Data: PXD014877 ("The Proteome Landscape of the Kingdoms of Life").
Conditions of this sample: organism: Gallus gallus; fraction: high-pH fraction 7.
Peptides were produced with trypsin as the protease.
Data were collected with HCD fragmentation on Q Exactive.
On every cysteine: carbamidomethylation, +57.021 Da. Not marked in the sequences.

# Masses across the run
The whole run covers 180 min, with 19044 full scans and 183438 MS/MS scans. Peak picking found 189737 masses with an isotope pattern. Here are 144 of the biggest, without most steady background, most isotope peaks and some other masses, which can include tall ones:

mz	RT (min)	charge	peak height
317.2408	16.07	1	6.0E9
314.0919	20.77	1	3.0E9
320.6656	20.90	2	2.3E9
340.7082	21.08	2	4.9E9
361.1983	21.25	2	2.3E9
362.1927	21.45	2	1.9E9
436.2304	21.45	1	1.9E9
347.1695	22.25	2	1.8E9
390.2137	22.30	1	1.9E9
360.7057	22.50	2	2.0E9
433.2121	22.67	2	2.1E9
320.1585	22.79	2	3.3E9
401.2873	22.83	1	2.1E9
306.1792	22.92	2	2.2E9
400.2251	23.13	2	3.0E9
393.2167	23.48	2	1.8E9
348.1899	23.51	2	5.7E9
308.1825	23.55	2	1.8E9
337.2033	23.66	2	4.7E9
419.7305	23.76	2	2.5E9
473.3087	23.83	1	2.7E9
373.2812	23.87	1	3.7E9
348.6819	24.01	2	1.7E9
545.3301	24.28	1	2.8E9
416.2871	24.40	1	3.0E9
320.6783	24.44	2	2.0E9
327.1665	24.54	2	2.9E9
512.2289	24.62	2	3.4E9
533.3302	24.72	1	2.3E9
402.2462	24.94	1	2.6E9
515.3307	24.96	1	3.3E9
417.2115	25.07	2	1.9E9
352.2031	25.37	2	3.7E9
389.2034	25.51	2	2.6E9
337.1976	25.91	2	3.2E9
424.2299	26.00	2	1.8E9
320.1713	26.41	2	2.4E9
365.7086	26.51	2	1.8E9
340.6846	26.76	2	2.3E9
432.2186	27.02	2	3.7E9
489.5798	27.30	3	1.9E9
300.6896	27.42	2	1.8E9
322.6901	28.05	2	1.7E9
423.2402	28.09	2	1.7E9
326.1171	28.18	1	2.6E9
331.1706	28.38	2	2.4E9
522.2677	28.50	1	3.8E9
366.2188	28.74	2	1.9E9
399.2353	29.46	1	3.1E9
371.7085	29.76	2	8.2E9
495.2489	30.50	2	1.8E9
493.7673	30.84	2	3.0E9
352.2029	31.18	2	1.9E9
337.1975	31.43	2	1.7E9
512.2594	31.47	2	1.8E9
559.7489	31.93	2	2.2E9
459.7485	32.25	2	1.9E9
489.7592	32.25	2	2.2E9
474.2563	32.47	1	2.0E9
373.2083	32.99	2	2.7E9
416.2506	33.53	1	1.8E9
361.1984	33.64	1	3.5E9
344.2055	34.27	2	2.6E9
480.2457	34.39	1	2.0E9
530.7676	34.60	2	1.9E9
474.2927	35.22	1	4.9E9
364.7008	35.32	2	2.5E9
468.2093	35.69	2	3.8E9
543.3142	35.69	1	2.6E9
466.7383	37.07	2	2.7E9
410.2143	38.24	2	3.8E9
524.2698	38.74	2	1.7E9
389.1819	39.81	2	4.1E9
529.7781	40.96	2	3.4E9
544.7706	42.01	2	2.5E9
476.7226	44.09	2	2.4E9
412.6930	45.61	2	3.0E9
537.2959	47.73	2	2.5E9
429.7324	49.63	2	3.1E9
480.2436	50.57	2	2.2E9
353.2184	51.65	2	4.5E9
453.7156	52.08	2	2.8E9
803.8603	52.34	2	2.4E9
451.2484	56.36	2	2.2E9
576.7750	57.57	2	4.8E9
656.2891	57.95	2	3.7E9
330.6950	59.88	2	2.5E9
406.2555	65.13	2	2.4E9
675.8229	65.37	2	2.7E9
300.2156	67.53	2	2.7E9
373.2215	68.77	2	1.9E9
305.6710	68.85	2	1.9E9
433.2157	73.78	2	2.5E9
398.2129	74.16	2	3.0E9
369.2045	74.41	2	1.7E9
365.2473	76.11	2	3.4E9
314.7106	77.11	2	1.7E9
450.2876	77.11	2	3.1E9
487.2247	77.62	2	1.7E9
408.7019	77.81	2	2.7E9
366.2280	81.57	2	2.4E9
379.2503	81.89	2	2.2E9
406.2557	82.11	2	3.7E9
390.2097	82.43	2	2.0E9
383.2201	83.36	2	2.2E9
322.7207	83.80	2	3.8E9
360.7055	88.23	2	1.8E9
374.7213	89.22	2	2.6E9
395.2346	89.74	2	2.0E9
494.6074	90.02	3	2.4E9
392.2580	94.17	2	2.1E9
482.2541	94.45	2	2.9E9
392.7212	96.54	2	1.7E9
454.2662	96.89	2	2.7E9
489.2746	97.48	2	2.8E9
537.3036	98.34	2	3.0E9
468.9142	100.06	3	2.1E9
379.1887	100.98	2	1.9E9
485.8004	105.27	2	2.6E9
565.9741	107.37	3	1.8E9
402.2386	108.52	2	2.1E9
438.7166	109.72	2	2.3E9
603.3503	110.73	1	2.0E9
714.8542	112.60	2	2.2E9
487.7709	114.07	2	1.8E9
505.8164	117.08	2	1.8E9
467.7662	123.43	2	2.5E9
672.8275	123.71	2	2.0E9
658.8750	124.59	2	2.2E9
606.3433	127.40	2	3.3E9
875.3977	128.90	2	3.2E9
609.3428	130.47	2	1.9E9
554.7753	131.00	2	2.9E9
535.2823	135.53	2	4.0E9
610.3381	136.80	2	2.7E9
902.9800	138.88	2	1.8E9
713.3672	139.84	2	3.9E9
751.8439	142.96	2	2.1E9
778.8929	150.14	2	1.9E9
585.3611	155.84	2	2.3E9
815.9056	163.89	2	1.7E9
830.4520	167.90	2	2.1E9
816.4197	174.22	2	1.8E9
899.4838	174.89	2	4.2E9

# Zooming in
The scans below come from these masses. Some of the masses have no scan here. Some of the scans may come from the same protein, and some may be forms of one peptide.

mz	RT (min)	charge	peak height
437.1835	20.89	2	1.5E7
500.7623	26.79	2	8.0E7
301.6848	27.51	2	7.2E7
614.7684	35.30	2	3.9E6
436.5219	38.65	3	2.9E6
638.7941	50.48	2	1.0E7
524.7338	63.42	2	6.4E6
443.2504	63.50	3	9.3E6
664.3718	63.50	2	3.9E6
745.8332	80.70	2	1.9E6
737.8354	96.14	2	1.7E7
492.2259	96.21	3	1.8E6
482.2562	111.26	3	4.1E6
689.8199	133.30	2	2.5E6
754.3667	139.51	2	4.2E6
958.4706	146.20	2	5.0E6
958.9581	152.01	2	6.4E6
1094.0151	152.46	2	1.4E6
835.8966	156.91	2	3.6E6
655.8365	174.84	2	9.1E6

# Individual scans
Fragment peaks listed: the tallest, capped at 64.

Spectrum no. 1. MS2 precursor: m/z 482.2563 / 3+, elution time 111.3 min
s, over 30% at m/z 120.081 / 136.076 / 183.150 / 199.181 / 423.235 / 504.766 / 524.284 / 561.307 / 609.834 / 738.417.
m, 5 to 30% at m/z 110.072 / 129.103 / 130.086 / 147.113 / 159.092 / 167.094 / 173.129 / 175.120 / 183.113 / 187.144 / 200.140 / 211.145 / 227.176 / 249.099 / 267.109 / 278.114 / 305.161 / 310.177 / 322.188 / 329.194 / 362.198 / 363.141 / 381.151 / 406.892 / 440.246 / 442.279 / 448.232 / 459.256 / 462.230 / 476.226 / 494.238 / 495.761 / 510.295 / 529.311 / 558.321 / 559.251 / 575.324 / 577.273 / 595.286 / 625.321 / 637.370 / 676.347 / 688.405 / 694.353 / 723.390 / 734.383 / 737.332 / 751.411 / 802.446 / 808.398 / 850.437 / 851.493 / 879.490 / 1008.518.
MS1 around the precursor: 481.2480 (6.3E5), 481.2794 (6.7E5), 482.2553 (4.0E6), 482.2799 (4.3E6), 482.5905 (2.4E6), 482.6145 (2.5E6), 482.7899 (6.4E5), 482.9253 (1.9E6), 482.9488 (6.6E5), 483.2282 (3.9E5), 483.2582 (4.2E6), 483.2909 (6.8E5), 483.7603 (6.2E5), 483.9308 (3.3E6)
Peaks accounted for: [(524.28, "y4"), (120.08, "imm F"), (423.24, "y3"), (175.12, "y1"), (577.27, "b5-H2O"), (110.07, "imm H"), (751.41, "y6"), (637.37, "y5"), (381.15, "b3"), (267.11, "b2"), (595.29, "b5"), (322.19, "y2"), (494.24, "b4"), (676.35, "b6-H2O"), (808.40, "b7"), (363.14, "b3-H2O"), (476.23, "b4-H2O"), (734.38, "y6-NH3"), (694.35, "b6"), (249.10, "b2-H2O"), (305.16, "y2-NH3")]
Peptide call: EHNLTVNLTTFR - 0.99
From: Ubiquitin carboxyl-terminal hydrolase (USP20, A0A8V1AGM6)

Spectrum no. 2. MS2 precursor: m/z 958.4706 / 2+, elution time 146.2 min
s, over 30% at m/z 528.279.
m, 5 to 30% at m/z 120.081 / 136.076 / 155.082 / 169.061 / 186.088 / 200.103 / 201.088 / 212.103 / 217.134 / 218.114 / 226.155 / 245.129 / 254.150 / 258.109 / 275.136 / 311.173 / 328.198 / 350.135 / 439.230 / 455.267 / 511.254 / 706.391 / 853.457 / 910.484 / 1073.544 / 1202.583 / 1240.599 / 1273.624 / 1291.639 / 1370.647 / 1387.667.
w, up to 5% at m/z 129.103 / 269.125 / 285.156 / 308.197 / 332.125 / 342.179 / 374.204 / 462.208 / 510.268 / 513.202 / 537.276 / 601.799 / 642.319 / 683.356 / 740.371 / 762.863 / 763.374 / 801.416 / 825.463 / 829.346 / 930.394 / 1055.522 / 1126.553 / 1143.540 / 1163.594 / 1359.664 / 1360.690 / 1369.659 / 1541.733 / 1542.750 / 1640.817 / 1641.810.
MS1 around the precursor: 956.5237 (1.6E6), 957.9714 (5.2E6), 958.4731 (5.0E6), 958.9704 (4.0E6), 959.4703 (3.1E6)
Peaks accounted for: [(1291.64, "y12"), (1273.62, "y12-H2O"), (120.08, "imm F"), (136.08, "imm Y"), (332.13, "b3-NH3"), (1542.75, "b14"), (1163.59, "y10"), (801.42, "y7")]
Peptide call: NSFYIGAYQAAINEAQR - 0.70 / none of these - 0.30
From: Coatomer subunit epsilon (COPE, Q5ZIK9), if the peptide is right

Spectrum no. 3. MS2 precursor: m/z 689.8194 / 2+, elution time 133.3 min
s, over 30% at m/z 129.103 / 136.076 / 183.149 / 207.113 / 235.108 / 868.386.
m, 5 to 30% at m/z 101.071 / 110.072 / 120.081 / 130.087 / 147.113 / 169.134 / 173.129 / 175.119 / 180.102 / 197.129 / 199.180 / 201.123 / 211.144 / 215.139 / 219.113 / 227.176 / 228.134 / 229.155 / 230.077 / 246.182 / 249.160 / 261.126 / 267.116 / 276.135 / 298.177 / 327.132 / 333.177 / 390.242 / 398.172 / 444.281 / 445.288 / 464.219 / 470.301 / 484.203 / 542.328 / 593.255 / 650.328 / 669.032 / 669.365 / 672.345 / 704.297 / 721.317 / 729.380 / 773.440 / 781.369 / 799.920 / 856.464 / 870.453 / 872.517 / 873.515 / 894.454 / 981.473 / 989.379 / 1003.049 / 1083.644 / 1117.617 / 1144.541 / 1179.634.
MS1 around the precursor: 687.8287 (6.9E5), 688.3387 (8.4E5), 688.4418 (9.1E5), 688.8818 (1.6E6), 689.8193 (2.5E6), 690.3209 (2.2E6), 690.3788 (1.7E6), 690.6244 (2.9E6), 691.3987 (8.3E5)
Peaks accounted for: [(136.08, "imm Y"), (868.39, "y7"), (207.11, "a2"), (129.10, "y1-H2O"), (235.11, "b2"), (120.08, "imm F"), (147.11, "y1"), (981.47, "y8"), (1144.54, "y9"), (398.17, "b3"), (101.07, "imm Q"), (464.22, "y4"), (130.09, "y1-NH3"), (593.26, "y5"), (721.32, "y6"), (276.14, "int FQ"), (327.13, "int YY"), (333.18, "y3"), (704.30, "y6-NH3")]
Peptide call: AYYIFQEMADK - 0.99
From: Coatomer subunit epsilon (COPE, Q5ZIK9)

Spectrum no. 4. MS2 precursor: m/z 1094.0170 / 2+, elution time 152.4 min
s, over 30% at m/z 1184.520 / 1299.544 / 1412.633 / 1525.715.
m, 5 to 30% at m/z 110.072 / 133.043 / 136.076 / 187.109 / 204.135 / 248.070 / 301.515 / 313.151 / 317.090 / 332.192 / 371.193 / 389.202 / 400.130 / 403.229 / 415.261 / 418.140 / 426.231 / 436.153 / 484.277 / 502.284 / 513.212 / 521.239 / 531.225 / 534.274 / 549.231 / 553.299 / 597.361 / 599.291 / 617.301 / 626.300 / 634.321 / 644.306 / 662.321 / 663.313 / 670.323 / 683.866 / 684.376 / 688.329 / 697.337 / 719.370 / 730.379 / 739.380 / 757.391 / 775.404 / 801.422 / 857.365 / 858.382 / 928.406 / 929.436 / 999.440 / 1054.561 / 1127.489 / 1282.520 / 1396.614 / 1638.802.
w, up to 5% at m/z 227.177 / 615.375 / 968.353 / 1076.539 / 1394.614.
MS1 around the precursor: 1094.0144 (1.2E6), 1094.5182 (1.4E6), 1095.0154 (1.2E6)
Peaks accounted for: [(1299.54, "y12"), (1412.63, "y13"), (1525.72, "y14"), (1184.52, "y11"), (531.23, "b5-H2O"), (403.23, "y4"), (1638.80, "y15"), (418.14, "b4-H2O"), (662.32, "b6"), (857.37, "y7"), (549.23, "b5"), (775.40, "b7"), (534.27, "y5"), (644.31, "b6-H2O"), (928.41, "y8"), (757.39, "b7-H2O"), (999.44, "y9"), (204.14, "y2"), (697.34, "y6"), (521.24, "a5"), (248.07, "b2"), (332.19, "y3"), (317.09, "b3-H2O"), (1127.49, "y10"), (187.11, "y2-NH3"), (133.04, "a1"), (1282.52, "y12-NH3"), (634.32, "a6"), (389.20, "int SSTL"), (436.15, "b4"), (136.08, "imm Y"), (227.18, "int LL")]
Peptide call: CSSTLLLLN(deam)GQAACYMAQGK - 0.99
From: Coatomer subunit epsilon (COPE, Q5ZIK9)

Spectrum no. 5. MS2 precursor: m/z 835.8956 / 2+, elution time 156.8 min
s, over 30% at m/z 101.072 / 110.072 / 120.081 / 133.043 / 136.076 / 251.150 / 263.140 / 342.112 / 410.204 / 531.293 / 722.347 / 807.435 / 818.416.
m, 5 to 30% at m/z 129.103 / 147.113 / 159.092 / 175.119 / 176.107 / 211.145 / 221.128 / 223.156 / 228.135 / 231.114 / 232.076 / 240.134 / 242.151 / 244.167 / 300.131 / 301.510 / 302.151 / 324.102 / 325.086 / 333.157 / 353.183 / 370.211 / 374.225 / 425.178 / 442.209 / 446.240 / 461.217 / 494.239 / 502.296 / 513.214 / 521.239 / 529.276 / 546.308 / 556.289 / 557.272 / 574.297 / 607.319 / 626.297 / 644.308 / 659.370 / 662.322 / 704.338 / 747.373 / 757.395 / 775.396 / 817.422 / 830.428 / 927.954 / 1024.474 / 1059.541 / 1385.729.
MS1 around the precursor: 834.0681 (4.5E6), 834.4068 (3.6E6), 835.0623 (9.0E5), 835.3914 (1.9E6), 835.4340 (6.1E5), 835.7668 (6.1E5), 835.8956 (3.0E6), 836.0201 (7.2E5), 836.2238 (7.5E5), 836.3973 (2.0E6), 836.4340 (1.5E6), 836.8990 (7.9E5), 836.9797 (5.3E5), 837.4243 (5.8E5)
Peaks accounted for: [(342.11, "y2"), (136.08, "imm Y"), (133.04, "a1"), (101.07, "imm Q"), (1059.54, "b10"), (662.32, "b6"), (775.40, "b7"), (757.40, "b7-H2O"), (324.10, "y2-H2O"), (644.31, "b6-H2O")]
Peptide call: CSSTLLLLNGQAACY - 0.65 / none of these - 0.35
From: Coatomer subunit epsilon (COPE, Q5ZIK9), if the peptide is right

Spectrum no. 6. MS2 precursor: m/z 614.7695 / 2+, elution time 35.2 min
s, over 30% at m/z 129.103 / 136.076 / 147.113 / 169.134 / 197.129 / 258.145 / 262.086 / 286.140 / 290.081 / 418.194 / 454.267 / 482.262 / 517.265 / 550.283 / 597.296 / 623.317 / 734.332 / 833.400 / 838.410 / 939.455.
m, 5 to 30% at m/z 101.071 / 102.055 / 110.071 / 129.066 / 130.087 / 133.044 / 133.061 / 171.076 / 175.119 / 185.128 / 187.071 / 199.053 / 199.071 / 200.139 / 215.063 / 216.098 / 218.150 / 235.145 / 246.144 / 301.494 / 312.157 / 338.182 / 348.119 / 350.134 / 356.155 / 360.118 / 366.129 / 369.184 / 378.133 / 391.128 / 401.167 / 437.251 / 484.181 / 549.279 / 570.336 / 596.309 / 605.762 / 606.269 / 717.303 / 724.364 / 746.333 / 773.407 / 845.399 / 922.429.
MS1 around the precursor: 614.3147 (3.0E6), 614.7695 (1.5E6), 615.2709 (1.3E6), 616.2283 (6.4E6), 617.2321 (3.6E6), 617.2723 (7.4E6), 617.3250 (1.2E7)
Peaks accounted for: [(136.08, "imm Y"), (939.46, "y8"), (286.14, "int GEV"), (262.09, "a2"), (290.08, "b2"), (623.32, "y5"), (838.41, "y7"), (133.04, "a1"), (175.12, "y1"), (724.36, "y6"), (922.43, "y8-NH3"), (391.13, "b3"), (606.27, "parent-H2O++ iso1"), (338.18, "y2"), (102.06, "imm E"), (437.25, "y3"), (605.76, "parent-H2O++")]
Peptide call: CETNTGEVYR - 0.99
From: Small nuclear ribonucleoprotein Sm D3 (SNRPD3, P62318, Homo sapiens)

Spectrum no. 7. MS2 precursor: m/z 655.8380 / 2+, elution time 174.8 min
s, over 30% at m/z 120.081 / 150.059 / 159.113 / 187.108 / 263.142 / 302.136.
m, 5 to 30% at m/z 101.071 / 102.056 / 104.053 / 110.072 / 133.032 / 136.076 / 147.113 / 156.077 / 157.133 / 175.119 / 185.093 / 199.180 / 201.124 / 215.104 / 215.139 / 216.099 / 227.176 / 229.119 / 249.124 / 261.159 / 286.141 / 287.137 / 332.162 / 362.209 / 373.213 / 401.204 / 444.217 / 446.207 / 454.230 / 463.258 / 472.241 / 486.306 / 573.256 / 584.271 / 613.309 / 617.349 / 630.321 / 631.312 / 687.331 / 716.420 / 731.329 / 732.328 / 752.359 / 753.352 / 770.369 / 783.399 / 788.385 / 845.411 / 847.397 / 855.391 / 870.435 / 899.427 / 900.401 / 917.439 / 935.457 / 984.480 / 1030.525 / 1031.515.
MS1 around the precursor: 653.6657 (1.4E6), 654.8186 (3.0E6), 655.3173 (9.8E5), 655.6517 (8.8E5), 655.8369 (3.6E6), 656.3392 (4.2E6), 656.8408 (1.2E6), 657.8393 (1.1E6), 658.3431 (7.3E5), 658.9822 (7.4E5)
Peaks accounted for: [(150.06, "y1"), (120.08, "imm F"), (159.11, "a2"), (263.14, "y2"), (187.11, "b2"), (302.14, "b3"), (104.05, "imm M"), (917.44, "b9-H2O"), (199.18, "int LL-CO"), (770.37, "b8-H2O"), (227.18, "int LL"), (401.20, "b4"), (215.10, "int VD"), (249.12, "int TF"), (687.33, "b7"), (261.16, "int FL"), (472.24, "b5"), (362.21, "int TFL"), (286.14, "int DVA"), (463.26, "int TTFL"), (935.46, "b9"), (454.23, "b5-H2O"), (1030.53, "b10-H2O"), (1031.52, "b10-NH3"), (216.10, "int NT"), (788.39, "b8"), (287.14, "int ANT")]
Peptide call: SVDVANTTFLLM - 0.99
From: Coatomer subunit epsilon (COPE, Q5ZIK9)

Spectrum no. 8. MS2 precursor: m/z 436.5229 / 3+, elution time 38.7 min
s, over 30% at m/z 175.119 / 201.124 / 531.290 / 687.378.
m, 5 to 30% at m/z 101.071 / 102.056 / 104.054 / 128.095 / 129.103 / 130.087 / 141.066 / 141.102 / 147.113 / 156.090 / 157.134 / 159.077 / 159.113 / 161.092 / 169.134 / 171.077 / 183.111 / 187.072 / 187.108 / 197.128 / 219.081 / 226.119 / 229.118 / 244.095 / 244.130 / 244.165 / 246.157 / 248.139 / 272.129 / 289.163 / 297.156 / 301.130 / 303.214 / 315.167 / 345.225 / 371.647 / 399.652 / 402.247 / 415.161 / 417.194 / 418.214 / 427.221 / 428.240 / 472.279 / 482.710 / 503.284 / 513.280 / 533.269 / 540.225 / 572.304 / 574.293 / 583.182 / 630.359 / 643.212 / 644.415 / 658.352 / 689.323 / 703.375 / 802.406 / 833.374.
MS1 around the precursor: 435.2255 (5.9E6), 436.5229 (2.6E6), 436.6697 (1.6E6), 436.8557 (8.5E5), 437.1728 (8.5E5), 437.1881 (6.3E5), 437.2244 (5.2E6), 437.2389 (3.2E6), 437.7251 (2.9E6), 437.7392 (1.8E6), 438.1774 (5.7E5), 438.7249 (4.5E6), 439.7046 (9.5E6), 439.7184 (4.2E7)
Peaks accounted for: [(201.12, "a2"), (175.12, "y1"), (833.37, "y7"), (303.21, "y2"), (229.12, "b2"), (417.19, "y7++"), (482.71, "y8++"), (540.23, "y9++"), (101.07, "imm Q"), (533.27, "y4"), (104.05, "imm M")]
Peptide call: DLDMGDQDDKR - 0.99
From: Ubiquitin carboxyl-terminal hydrolase (USP20, A0A8V1AGM6)

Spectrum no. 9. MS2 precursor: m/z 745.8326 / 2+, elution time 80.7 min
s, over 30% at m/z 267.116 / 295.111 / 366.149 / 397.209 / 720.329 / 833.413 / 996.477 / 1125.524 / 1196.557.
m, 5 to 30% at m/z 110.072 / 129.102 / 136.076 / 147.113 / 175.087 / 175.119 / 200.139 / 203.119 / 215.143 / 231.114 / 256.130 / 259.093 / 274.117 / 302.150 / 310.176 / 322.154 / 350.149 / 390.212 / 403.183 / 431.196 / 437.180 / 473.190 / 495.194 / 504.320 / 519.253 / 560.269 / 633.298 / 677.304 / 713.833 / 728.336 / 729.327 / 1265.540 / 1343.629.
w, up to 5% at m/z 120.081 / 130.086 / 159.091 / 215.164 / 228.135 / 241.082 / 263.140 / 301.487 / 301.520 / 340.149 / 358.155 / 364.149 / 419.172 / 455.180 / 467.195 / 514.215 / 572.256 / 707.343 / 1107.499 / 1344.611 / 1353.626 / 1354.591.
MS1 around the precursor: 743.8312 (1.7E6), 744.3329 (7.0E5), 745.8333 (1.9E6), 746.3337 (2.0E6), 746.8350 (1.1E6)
Peaks accounted for: [(720.33, "y6"), (295.11, "b2"), (267.12, "a2"), (996.48, "y8"), (1196.56, "y10"), (1125.52, "y9"), (833.41, "y7"), (366.15, "b3"), (495.19, "b4"), (633.30, "y5"), (390.21, "y3"), (175.12, "y1"), (302.15, "b3-CH4SO"), (136.08, "imm Y"), (713.83, "parent-CH4SO++"), (1343.63, "y11"), (231.11, "b2-CH4SO"), (431.20, "b4-CH4SO"), (519.25, "y4"), (120.08, "imm F"), (707.34, "b6-CH4SO"), (364.15, "int AEY"), (1107.50, "y9-H2O"), (467.20, "a4")]
Peptide call: M(ox)FAEYLSNESQR - 0.99
From: Coatomer subunit epsilon (COPE, Q5ZIK9)

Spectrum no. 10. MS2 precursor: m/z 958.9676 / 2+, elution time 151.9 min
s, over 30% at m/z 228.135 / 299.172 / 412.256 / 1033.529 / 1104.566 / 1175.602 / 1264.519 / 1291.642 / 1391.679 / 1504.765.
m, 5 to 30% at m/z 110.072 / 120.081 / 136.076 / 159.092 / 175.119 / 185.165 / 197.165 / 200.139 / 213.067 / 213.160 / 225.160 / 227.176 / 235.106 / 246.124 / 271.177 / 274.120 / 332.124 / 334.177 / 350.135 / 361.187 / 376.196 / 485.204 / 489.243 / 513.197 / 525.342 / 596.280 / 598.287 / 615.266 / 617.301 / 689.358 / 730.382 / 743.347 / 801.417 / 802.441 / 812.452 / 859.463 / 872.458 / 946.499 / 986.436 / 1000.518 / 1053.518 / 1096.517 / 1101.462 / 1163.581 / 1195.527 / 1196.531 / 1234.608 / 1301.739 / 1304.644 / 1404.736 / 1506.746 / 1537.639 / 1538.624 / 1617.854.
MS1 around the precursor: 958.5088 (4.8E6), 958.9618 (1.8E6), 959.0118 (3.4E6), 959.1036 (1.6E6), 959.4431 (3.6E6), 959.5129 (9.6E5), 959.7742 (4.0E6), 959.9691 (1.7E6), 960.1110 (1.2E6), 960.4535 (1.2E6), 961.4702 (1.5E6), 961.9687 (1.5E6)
Peaks accounted for: [(299.17, "int AIN"), (1291.64, "y12"), (175.12, "y1"), (1163.58, "y10"), (1404.74, "y13"), (872.46, "y8"), (1000.52, "y9"), (120.08, "imm F"), (350.14, "b3"), (136.08, "imm Y"), (801.42, "y7"), (513.20, "b4"), (332.12, "b3-H2O"), (617.30, "y5"), (485.20, "a4"), (334.18, "int YIG"), (1234.61, "y11"), (730.38, "y6")]
Peptide call: N(deam)SFYIGAYQAAINEAQR - 0.90
From: Coatomer subunit epsilon (COPE, Q5ZIK9)

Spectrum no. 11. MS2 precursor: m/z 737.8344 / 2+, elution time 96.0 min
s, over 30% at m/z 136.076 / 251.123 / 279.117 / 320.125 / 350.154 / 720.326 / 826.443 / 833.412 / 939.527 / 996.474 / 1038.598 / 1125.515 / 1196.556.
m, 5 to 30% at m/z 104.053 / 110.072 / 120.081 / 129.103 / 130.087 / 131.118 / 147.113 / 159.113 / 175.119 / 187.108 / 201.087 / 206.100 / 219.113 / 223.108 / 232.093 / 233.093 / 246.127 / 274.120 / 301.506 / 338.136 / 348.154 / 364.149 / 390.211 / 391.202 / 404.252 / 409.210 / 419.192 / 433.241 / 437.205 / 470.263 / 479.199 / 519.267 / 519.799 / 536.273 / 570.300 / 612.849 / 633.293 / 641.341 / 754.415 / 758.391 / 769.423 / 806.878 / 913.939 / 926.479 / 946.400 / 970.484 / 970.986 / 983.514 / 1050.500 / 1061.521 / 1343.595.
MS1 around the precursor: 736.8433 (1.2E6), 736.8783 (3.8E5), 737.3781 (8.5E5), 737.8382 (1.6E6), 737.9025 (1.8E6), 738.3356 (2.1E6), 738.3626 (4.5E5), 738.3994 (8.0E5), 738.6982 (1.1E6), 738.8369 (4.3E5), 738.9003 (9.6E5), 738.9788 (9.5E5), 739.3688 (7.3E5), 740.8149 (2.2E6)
Relative to scan 9, this peptide measures about 16.00 Da lighter. Shared peaks include that scan's y1, y3, y5, y6, y7, y8, y9 and y10. Shifted by that mass: that scan's b2 to 279.12, b3 to 350.15, b4 to 479.20.
Peaks accounted for: [(251.12, "a2"), (720.33, "y6"), (996.47, "y8"), (1196.56, "y10"), (833.41, "y7"), (279.12, "b2"), (1125.52, "y9"), (136.08, "imm Y"), (350.15, "b3"), (120.08, "imm F"), (633.29, "y5"), (104.05, "imm M"), (175.12, "y1"), (348.15, "int FAE"), (390.21, "y3"), (479.20, "b4"), (364.15, "int AEY"), (201.09, "int AE"), (219.11, "int FA")]
Peptide call: MFAEYLSNESQR - 0.99
From: Coatomer subunit epsilon (COPE, Q5ZIK9)

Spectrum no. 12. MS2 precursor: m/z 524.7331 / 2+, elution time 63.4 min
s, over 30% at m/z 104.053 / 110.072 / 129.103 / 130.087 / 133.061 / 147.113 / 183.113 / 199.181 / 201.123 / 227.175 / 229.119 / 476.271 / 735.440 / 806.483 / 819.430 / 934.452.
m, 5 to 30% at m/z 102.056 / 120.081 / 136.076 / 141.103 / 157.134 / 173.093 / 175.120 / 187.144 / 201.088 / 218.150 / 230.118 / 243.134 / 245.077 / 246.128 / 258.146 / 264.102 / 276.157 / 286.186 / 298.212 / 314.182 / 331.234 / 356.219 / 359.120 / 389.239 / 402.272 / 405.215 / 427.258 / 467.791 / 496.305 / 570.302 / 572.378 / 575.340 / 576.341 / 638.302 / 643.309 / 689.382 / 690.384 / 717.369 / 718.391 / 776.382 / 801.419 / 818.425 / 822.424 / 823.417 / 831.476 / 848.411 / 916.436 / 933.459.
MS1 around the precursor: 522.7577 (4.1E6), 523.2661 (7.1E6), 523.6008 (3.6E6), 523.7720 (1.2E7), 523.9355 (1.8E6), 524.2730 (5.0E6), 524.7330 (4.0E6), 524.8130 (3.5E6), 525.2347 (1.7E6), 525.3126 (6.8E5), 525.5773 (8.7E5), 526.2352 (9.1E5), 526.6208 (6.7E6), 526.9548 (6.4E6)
Peaks accounted for: [(133.06, "y1"), (199.18, "a2"), (104.05, "imm M"), (227.18, "b2"), (102.06, "imm E"), (356.22, "b3"), (427.26, "b4"), (264.10, "y2")]
Peptide call: LIEAEDNMN - 0.70 / none of these - 0.30
From: Small nuclear ribonucleoprotein Sm D3 (SNRPD3, P62318, Homo sapiens) (or a close relative), if the peptide is right

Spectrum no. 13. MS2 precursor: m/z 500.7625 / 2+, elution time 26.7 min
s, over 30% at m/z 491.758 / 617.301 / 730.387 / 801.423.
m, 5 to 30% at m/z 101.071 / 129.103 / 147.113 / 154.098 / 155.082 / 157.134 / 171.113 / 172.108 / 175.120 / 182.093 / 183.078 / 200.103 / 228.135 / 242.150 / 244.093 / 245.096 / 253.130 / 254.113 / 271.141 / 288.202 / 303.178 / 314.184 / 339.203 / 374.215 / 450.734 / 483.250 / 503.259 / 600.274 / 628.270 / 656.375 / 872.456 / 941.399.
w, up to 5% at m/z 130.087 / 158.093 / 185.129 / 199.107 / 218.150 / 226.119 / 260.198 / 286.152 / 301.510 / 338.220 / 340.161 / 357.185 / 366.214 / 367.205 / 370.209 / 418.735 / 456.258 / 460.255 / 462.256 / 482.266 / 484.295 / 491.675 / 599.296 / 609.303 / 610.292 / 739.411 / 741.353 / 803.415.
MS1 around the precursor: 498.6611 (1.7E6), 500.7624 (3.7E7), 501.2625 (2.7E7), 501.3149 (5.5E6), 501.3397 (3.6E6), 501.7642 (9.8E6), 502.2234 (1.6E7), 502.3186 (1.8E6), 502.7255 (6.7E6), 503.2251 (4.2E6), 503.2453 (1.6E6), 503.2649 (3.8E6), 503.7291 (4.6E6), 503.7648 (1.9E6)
Relative to scan 10, the neutral mass is about 916.41 Da lighter. The peaks in common include that scan's y1, y5, y6, y7 and y8.
Peaks accounted for: [(617.30, "y5"), (491.76, "parent-H2O++"), (801.42, "y7"), (730.39, "y6"), (182.09, "b2-H2O"), (175.12, "y1"), (374.22, "y3"), (503.26, "y4"), (172.11, "a2"), (200.10, "b2"), (872.46, "y8"), (157.13, "int AI-CO"), (253.13, "b3-H2O"), (600.27, "y5-NH3"), (271.14, "b3"), (101.07, "a1"), (183.08, "b2-NH3"), (254.11, "b3-NH3"), (228.14, "int IN"), (303.18, "y2"), (244.09, "int NE"), (357.19, "y3-NH3"), (158.09, "y1-NH3"), (185.13, "int AI"), (609.30, "b6-H2O"), (370.21, "int AAIN"), (366.21, "b4-H2O"), (286.15, "y2-NH3"), (599.30, "y5-H2O")]
Peptide call: QAAINEAQR - 0.99
From: Coatomer subunit epsilon (COPE, Q5ZIK9)

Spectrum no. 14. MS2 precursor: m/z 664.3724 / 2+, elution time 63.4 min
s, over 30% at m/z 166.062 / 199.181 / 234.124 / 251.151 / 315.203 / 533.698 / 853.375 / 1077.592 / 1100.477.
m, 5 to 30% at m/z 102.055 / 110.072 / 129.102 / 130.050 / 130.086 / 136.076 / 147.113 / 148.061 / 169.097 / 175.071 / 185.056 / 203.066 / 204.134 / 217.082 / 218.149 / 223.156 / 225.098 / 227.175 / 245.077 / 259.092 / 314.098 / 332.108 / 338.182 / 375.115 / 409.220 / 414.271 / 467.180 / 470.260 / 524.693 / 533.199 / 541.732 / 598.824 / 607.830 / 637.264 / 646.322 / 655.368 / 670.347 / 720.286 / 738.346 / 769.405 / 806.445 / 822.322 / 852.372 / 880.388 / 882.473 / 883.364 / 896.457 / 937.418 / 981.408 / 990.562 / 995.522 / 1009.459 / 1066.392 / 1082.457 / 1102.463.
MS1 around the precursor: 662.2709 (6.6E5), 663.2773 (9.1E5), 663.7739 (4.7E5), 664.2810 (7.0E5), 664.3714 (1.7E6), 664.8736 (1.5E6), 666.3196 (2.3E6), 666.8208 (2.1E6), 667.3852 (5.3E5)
Peaks accounted for: [(251.15, "b2"), (315.20, "y3"), (1077.59, "y10"), (147.11, "y1"), (110.07, "imm H"), (223.16, "a2"), (607.83, "y11++"), (129.10, "y1-H2O"), (136.08, "imm Y"), (806.45, "y7"), (990.56, "y9"), (409.22, "b4"), (995.52, "b9-H2O"), (338.18, "b3"), (130.09, "y1-NH3"), (896.46, "b8-H2O"), (414.27, "y4"), (218.15, "y2"), (169.10, "int PA"), (655.37, "parent-H2O++"), (598.82, "y11-H2O++"), (225.10, "int HS")]
Peptide call: LHSAIYQTVPAK - 0.99
From: Ubiquitin carboxyl-terminal hydrolase (USP20, A0A8V1AGM6)

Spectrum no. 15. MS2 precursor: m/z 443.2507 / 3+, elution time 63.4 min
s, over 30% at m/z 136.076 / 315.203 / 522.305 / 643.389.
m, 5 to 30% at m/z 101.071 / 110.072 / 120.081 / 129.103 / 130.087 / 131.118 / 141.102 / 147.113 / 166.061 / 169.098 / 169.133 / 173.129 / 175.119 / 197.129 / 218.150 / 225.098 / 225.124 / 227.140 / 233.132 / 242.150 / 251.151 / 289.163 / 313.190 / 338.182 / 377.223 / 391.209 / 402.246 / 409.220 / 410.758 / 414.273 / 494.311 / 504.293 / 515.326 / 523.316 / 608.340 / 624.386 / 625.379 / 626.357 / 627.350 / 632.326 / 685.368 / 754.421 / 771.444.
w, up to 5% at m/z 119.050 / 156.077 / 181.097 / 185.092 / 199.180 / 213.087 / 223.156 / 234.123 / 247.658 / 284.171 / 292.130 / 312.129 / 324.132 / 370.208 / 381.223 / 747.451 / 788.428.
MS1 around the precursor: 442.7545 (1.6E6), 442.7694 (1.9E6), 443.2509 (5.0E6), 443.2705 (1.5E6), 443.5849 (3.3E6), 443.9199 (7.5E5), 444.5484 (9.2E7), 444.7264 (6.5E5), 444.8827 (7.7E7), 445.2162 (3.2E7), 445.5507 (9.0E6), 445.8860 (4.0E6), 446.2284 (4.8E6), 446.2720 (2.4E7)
Same neutral mass as scan 14, in a different charge state and at about the same time. Shared peaks include that scan's b2, b3, b4, y1, y2, y3 and y4.
Peaks accounted for: [(136.08, "imm Y"), (315.20, "y3"), (522.31, "b5"), (147.11, "y1"), (409.22, "b4"), (110.07, "imm H"), (626.36, "y6-NH3"), (251.15, "b2"), (129.10, "y1-H2O"), (101.07, "imm Q"), (391.21, "b4-H2O"), (130.09, "y1-NH3"), (494.31, "a5"), (218.15, "y2"), (685.37, "b6"), (414.27, "y4"), (169.10, "int PA"), (504.29, "b5-H2O"), (338.18, "b3"), (225.10, "int HS"), (169.13, "int VP-CO"), (197.13, "int VP"), (141.10, "int PA-CO"), (313.19, "y6-H2O++"), (223.16, "a2"), (292.13, "int YQ"), (381.22, "a4"), (788.43, "y7-H2O")]
Peptide call: LHSAIYQTVPAK - 0.99
From: Ubiquitin carboxyl-terminal hydrolase (USP20, A0A8V1AGM6)

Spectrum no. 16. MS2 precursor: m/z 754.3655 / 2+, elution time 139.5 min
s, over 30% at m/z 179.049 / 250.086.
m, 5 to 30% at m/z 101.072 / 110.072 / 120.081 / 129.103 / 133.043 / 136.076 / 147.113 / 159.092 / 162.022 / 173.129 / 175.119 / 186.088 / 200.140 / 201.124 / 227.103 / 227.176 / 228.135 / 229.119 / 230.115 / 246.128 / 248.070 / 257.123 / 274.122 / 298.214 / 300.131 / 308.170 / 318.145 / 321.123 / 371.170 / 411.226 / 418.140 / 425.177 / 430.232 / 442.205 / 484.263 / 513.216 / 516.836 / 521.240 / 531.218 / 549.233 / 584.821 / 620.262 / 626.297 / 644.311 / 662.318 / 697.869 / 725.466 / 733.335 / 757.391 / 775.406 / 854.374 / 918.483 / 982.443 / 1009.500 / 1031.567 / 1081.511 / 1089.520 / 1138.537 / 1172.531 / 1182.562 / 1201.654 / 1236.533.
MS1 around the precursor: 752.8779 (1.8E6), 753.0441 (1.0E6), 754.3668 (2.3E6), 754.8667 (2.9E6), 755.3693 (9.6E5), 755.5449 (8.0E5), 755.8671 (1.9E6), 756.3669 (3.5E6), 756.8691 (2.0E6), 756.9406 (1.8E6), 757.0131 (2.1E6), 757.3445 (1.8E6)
Relative to scan 4, the neutral mass is about 679.30 Da lighter. The peaks in common include scan 4's b2, b5, b6 and b7. Shifted by that mass: that scan's y13 to 733.34 (y7 here).
Peaks accounted for: [(179.05, "y1"), (250.09, "y2"), (133.04, "a1"), (321.12, "y3"), (662.32, "b6"), (300.13, "int NGQ"), (418.14, "b4-H2O"), (775.41, "b7"), (644.31, "b6-H2O"), (248.07, "b2"), (549.23, "b5"), (733.34, "y7"), (257.12, "int GQA"), (101.07, "imm Q"), (371.17, "int NGQA"), (521.24, "a5"), (757.39, "b7-H2O")]
Peptide call: CSSTLLLLNGQAAC - 0.99
From: Coatomer subunit epsilon (COPE, Q5ZIK9)

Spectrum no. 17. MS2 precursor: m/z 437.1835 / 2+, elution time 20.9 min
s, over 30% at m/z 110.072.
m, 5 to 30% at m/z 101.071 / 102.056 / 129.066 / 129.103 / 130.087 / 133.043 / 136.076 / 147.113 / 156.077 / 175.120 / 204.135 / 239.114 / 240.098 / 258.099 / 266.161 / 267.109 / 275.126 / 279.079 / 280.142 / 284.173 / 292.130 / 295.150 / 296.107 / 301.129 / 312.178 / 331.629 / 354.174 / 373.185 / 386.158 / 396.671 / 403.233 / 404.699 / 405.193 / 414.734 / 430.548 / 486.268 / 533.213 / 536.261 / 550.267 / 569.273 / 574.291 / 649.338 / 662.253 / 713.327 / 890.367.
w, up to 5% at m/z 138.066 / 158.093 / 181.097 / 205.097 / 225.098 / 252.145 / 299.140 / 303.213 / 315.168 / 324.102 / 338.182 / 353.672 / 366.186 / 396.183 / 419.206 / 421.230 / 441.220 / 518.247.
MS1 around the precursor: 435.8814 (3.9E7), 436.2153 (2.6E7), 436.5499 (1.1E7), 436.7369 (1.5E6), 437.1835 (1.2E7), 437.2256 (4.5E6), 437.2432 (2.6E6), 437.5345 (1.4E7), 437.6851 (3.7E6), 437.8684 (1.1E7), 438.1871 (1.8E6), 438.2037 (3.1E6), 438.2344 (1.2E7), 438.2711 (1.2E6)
Peaks accounted for: [(129.10, "y1-H2O"), (136.08, "imm Y"), (296.11, "a2"), (147.11, "y1"), (133.04, "a1"), (130.09, "y1-NH3"), (550.27, "y5"), (204.14, "y2"), (486.27, "y5-CH4SO"), (403.23, "y4"), (713.33, "y6"), (101.07, "imm Q"), (315.17, "y3-NH3"), (324.10, "b2")]
Peptide call: CYM(ox)AQGK - 0.99
From: Coatomer subunit epsilon (COPE, Q5ZIK9)

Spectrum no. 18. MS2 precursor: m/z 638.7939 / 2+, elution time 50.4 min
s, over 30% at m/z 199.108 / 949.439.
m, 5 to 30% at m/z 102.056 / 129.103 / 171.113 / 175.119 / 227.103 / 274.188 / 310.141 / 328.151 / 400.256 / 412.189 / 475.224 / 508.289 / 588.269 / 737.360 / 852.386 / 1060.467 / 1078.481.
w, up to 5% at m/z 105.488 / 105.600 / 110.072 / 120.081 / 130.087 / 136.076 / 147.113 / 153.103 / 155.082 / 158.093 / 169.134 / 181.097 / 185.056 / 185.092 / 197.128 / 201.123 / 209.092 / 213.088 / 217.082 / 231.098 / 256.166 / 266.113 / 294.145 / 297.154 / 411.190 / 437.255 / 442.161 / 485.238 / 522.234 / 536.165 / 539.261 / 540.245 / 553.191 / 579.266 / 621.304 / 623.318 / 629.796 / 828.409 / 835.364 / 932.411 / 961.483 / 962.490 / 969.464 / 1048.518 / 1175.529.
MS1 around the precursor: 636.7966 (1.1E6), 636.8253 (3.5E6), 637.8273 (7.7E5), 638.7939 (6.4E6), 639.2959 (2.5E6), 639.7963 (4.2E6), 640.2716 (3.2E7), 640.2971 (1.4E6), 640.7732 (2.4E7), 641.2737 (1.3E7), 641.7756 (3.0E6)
Peaks accounted for: [(949.44, "y8"), (199.11, "b2"), (475.22, "y8++"), (227.10, "int PE"), (171.11, "a2"), (328.15, "b3"), (1078.48, "y9"), (102.06, "imm E"), (737.36, "y6"), (508.29, "y4"), (588.27, "y10++"), (175.12, "y1"), (852.39, "y7"), (310.14, "b3-H2O"), (1060.47, "y9-H2O"), (274.19, "y2"), (623.32, "y5"), (437.26, "y3"), (209.09, "int PE-H2O"), (181.10, "b2-H2O"), (213.09, "int PD"), (629.80, "parent-H2O++"), (579.27, "y10-H2O++"), (185.09, "int PD-CO"), (932.41, "y8-NH3"), (136.08, "imm Y"), (835.36, "y7-NH3"), (1175.53, "y10"), (442.16, "int PDND"), (158.09, "y1-NH3")]
Peptide call: TPEPDNDAYVR - 0.99
From: Ubiquitin carboxyl-terminal hydrolase (USP20, A0A8V1AGM6)

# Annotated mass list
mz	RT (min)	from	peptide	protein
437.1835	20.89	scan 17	CYM(ox)AQGK	COPE
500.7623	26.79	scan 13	QAAINEAQR	COPE
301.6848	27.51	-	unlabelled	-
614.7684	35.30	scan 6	CETNTGEVYR	SNRPD3
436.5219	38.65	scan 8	DLDMGDQDDKR	USP20
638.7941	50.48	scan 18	TPEPDNDAYVR	USP20
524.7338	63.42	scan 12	LIEAEDNMN (uncertain)	SNRPD3 (or a close relative), if the peptide is right
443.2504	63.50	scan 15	LHSAIYQTVPAK	USP20
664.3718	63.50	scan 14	LHSAIYQTVPAK	USP20
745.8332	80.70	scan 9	M(ox)FAEYLSNESQR	COPE
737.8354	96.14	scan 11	MFAEYLSNESQR	COPE
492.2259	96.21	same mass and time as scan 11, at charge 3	MFAEYLSNESQR	COPE
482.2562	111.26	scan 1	EHNLTVNLTTFR	USP20
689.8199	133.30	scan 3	AYYIFQEMADK	COPE
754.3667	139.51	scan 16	CSSTLLLLNGQAAC	COPE
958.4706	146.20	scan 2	NSFYIGAYQAAINEAQR (uncertain)	COPE, if the peptide is right
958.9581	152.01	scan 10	N(deam)SFYIGAYQAAINEAQR	COPE
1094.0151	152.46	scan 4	CSSTLLLLN(deam)GQAACYMAQGK	COPE
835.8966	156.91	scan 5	CSSTLLLLNGQAACY (uncertain)	COPE, if the peptide is right
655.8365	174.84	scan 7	SVDVANTTFLLM	COPE

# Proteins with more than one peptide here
- Scans 1, 8, 14, 15 and 18: 4 peptides of Ubiquitin carboxyl-terminal hydrolase (USP20, A0A8V1AGM6). These scans cover residues 69-80, 251-261, 365-375 and 474-485 of its 900 residues.
- Scans 3, 4, 7, 9, 10, 11, 13, 16 and 17: 8 peptides of Coatomer subunit epsilon (COPE, Q5ZIK9). These scans cover residues 24-40, 86-97, 111-122 and 201-231 of its 308 residues. Scans 2 and 5 may belong here too.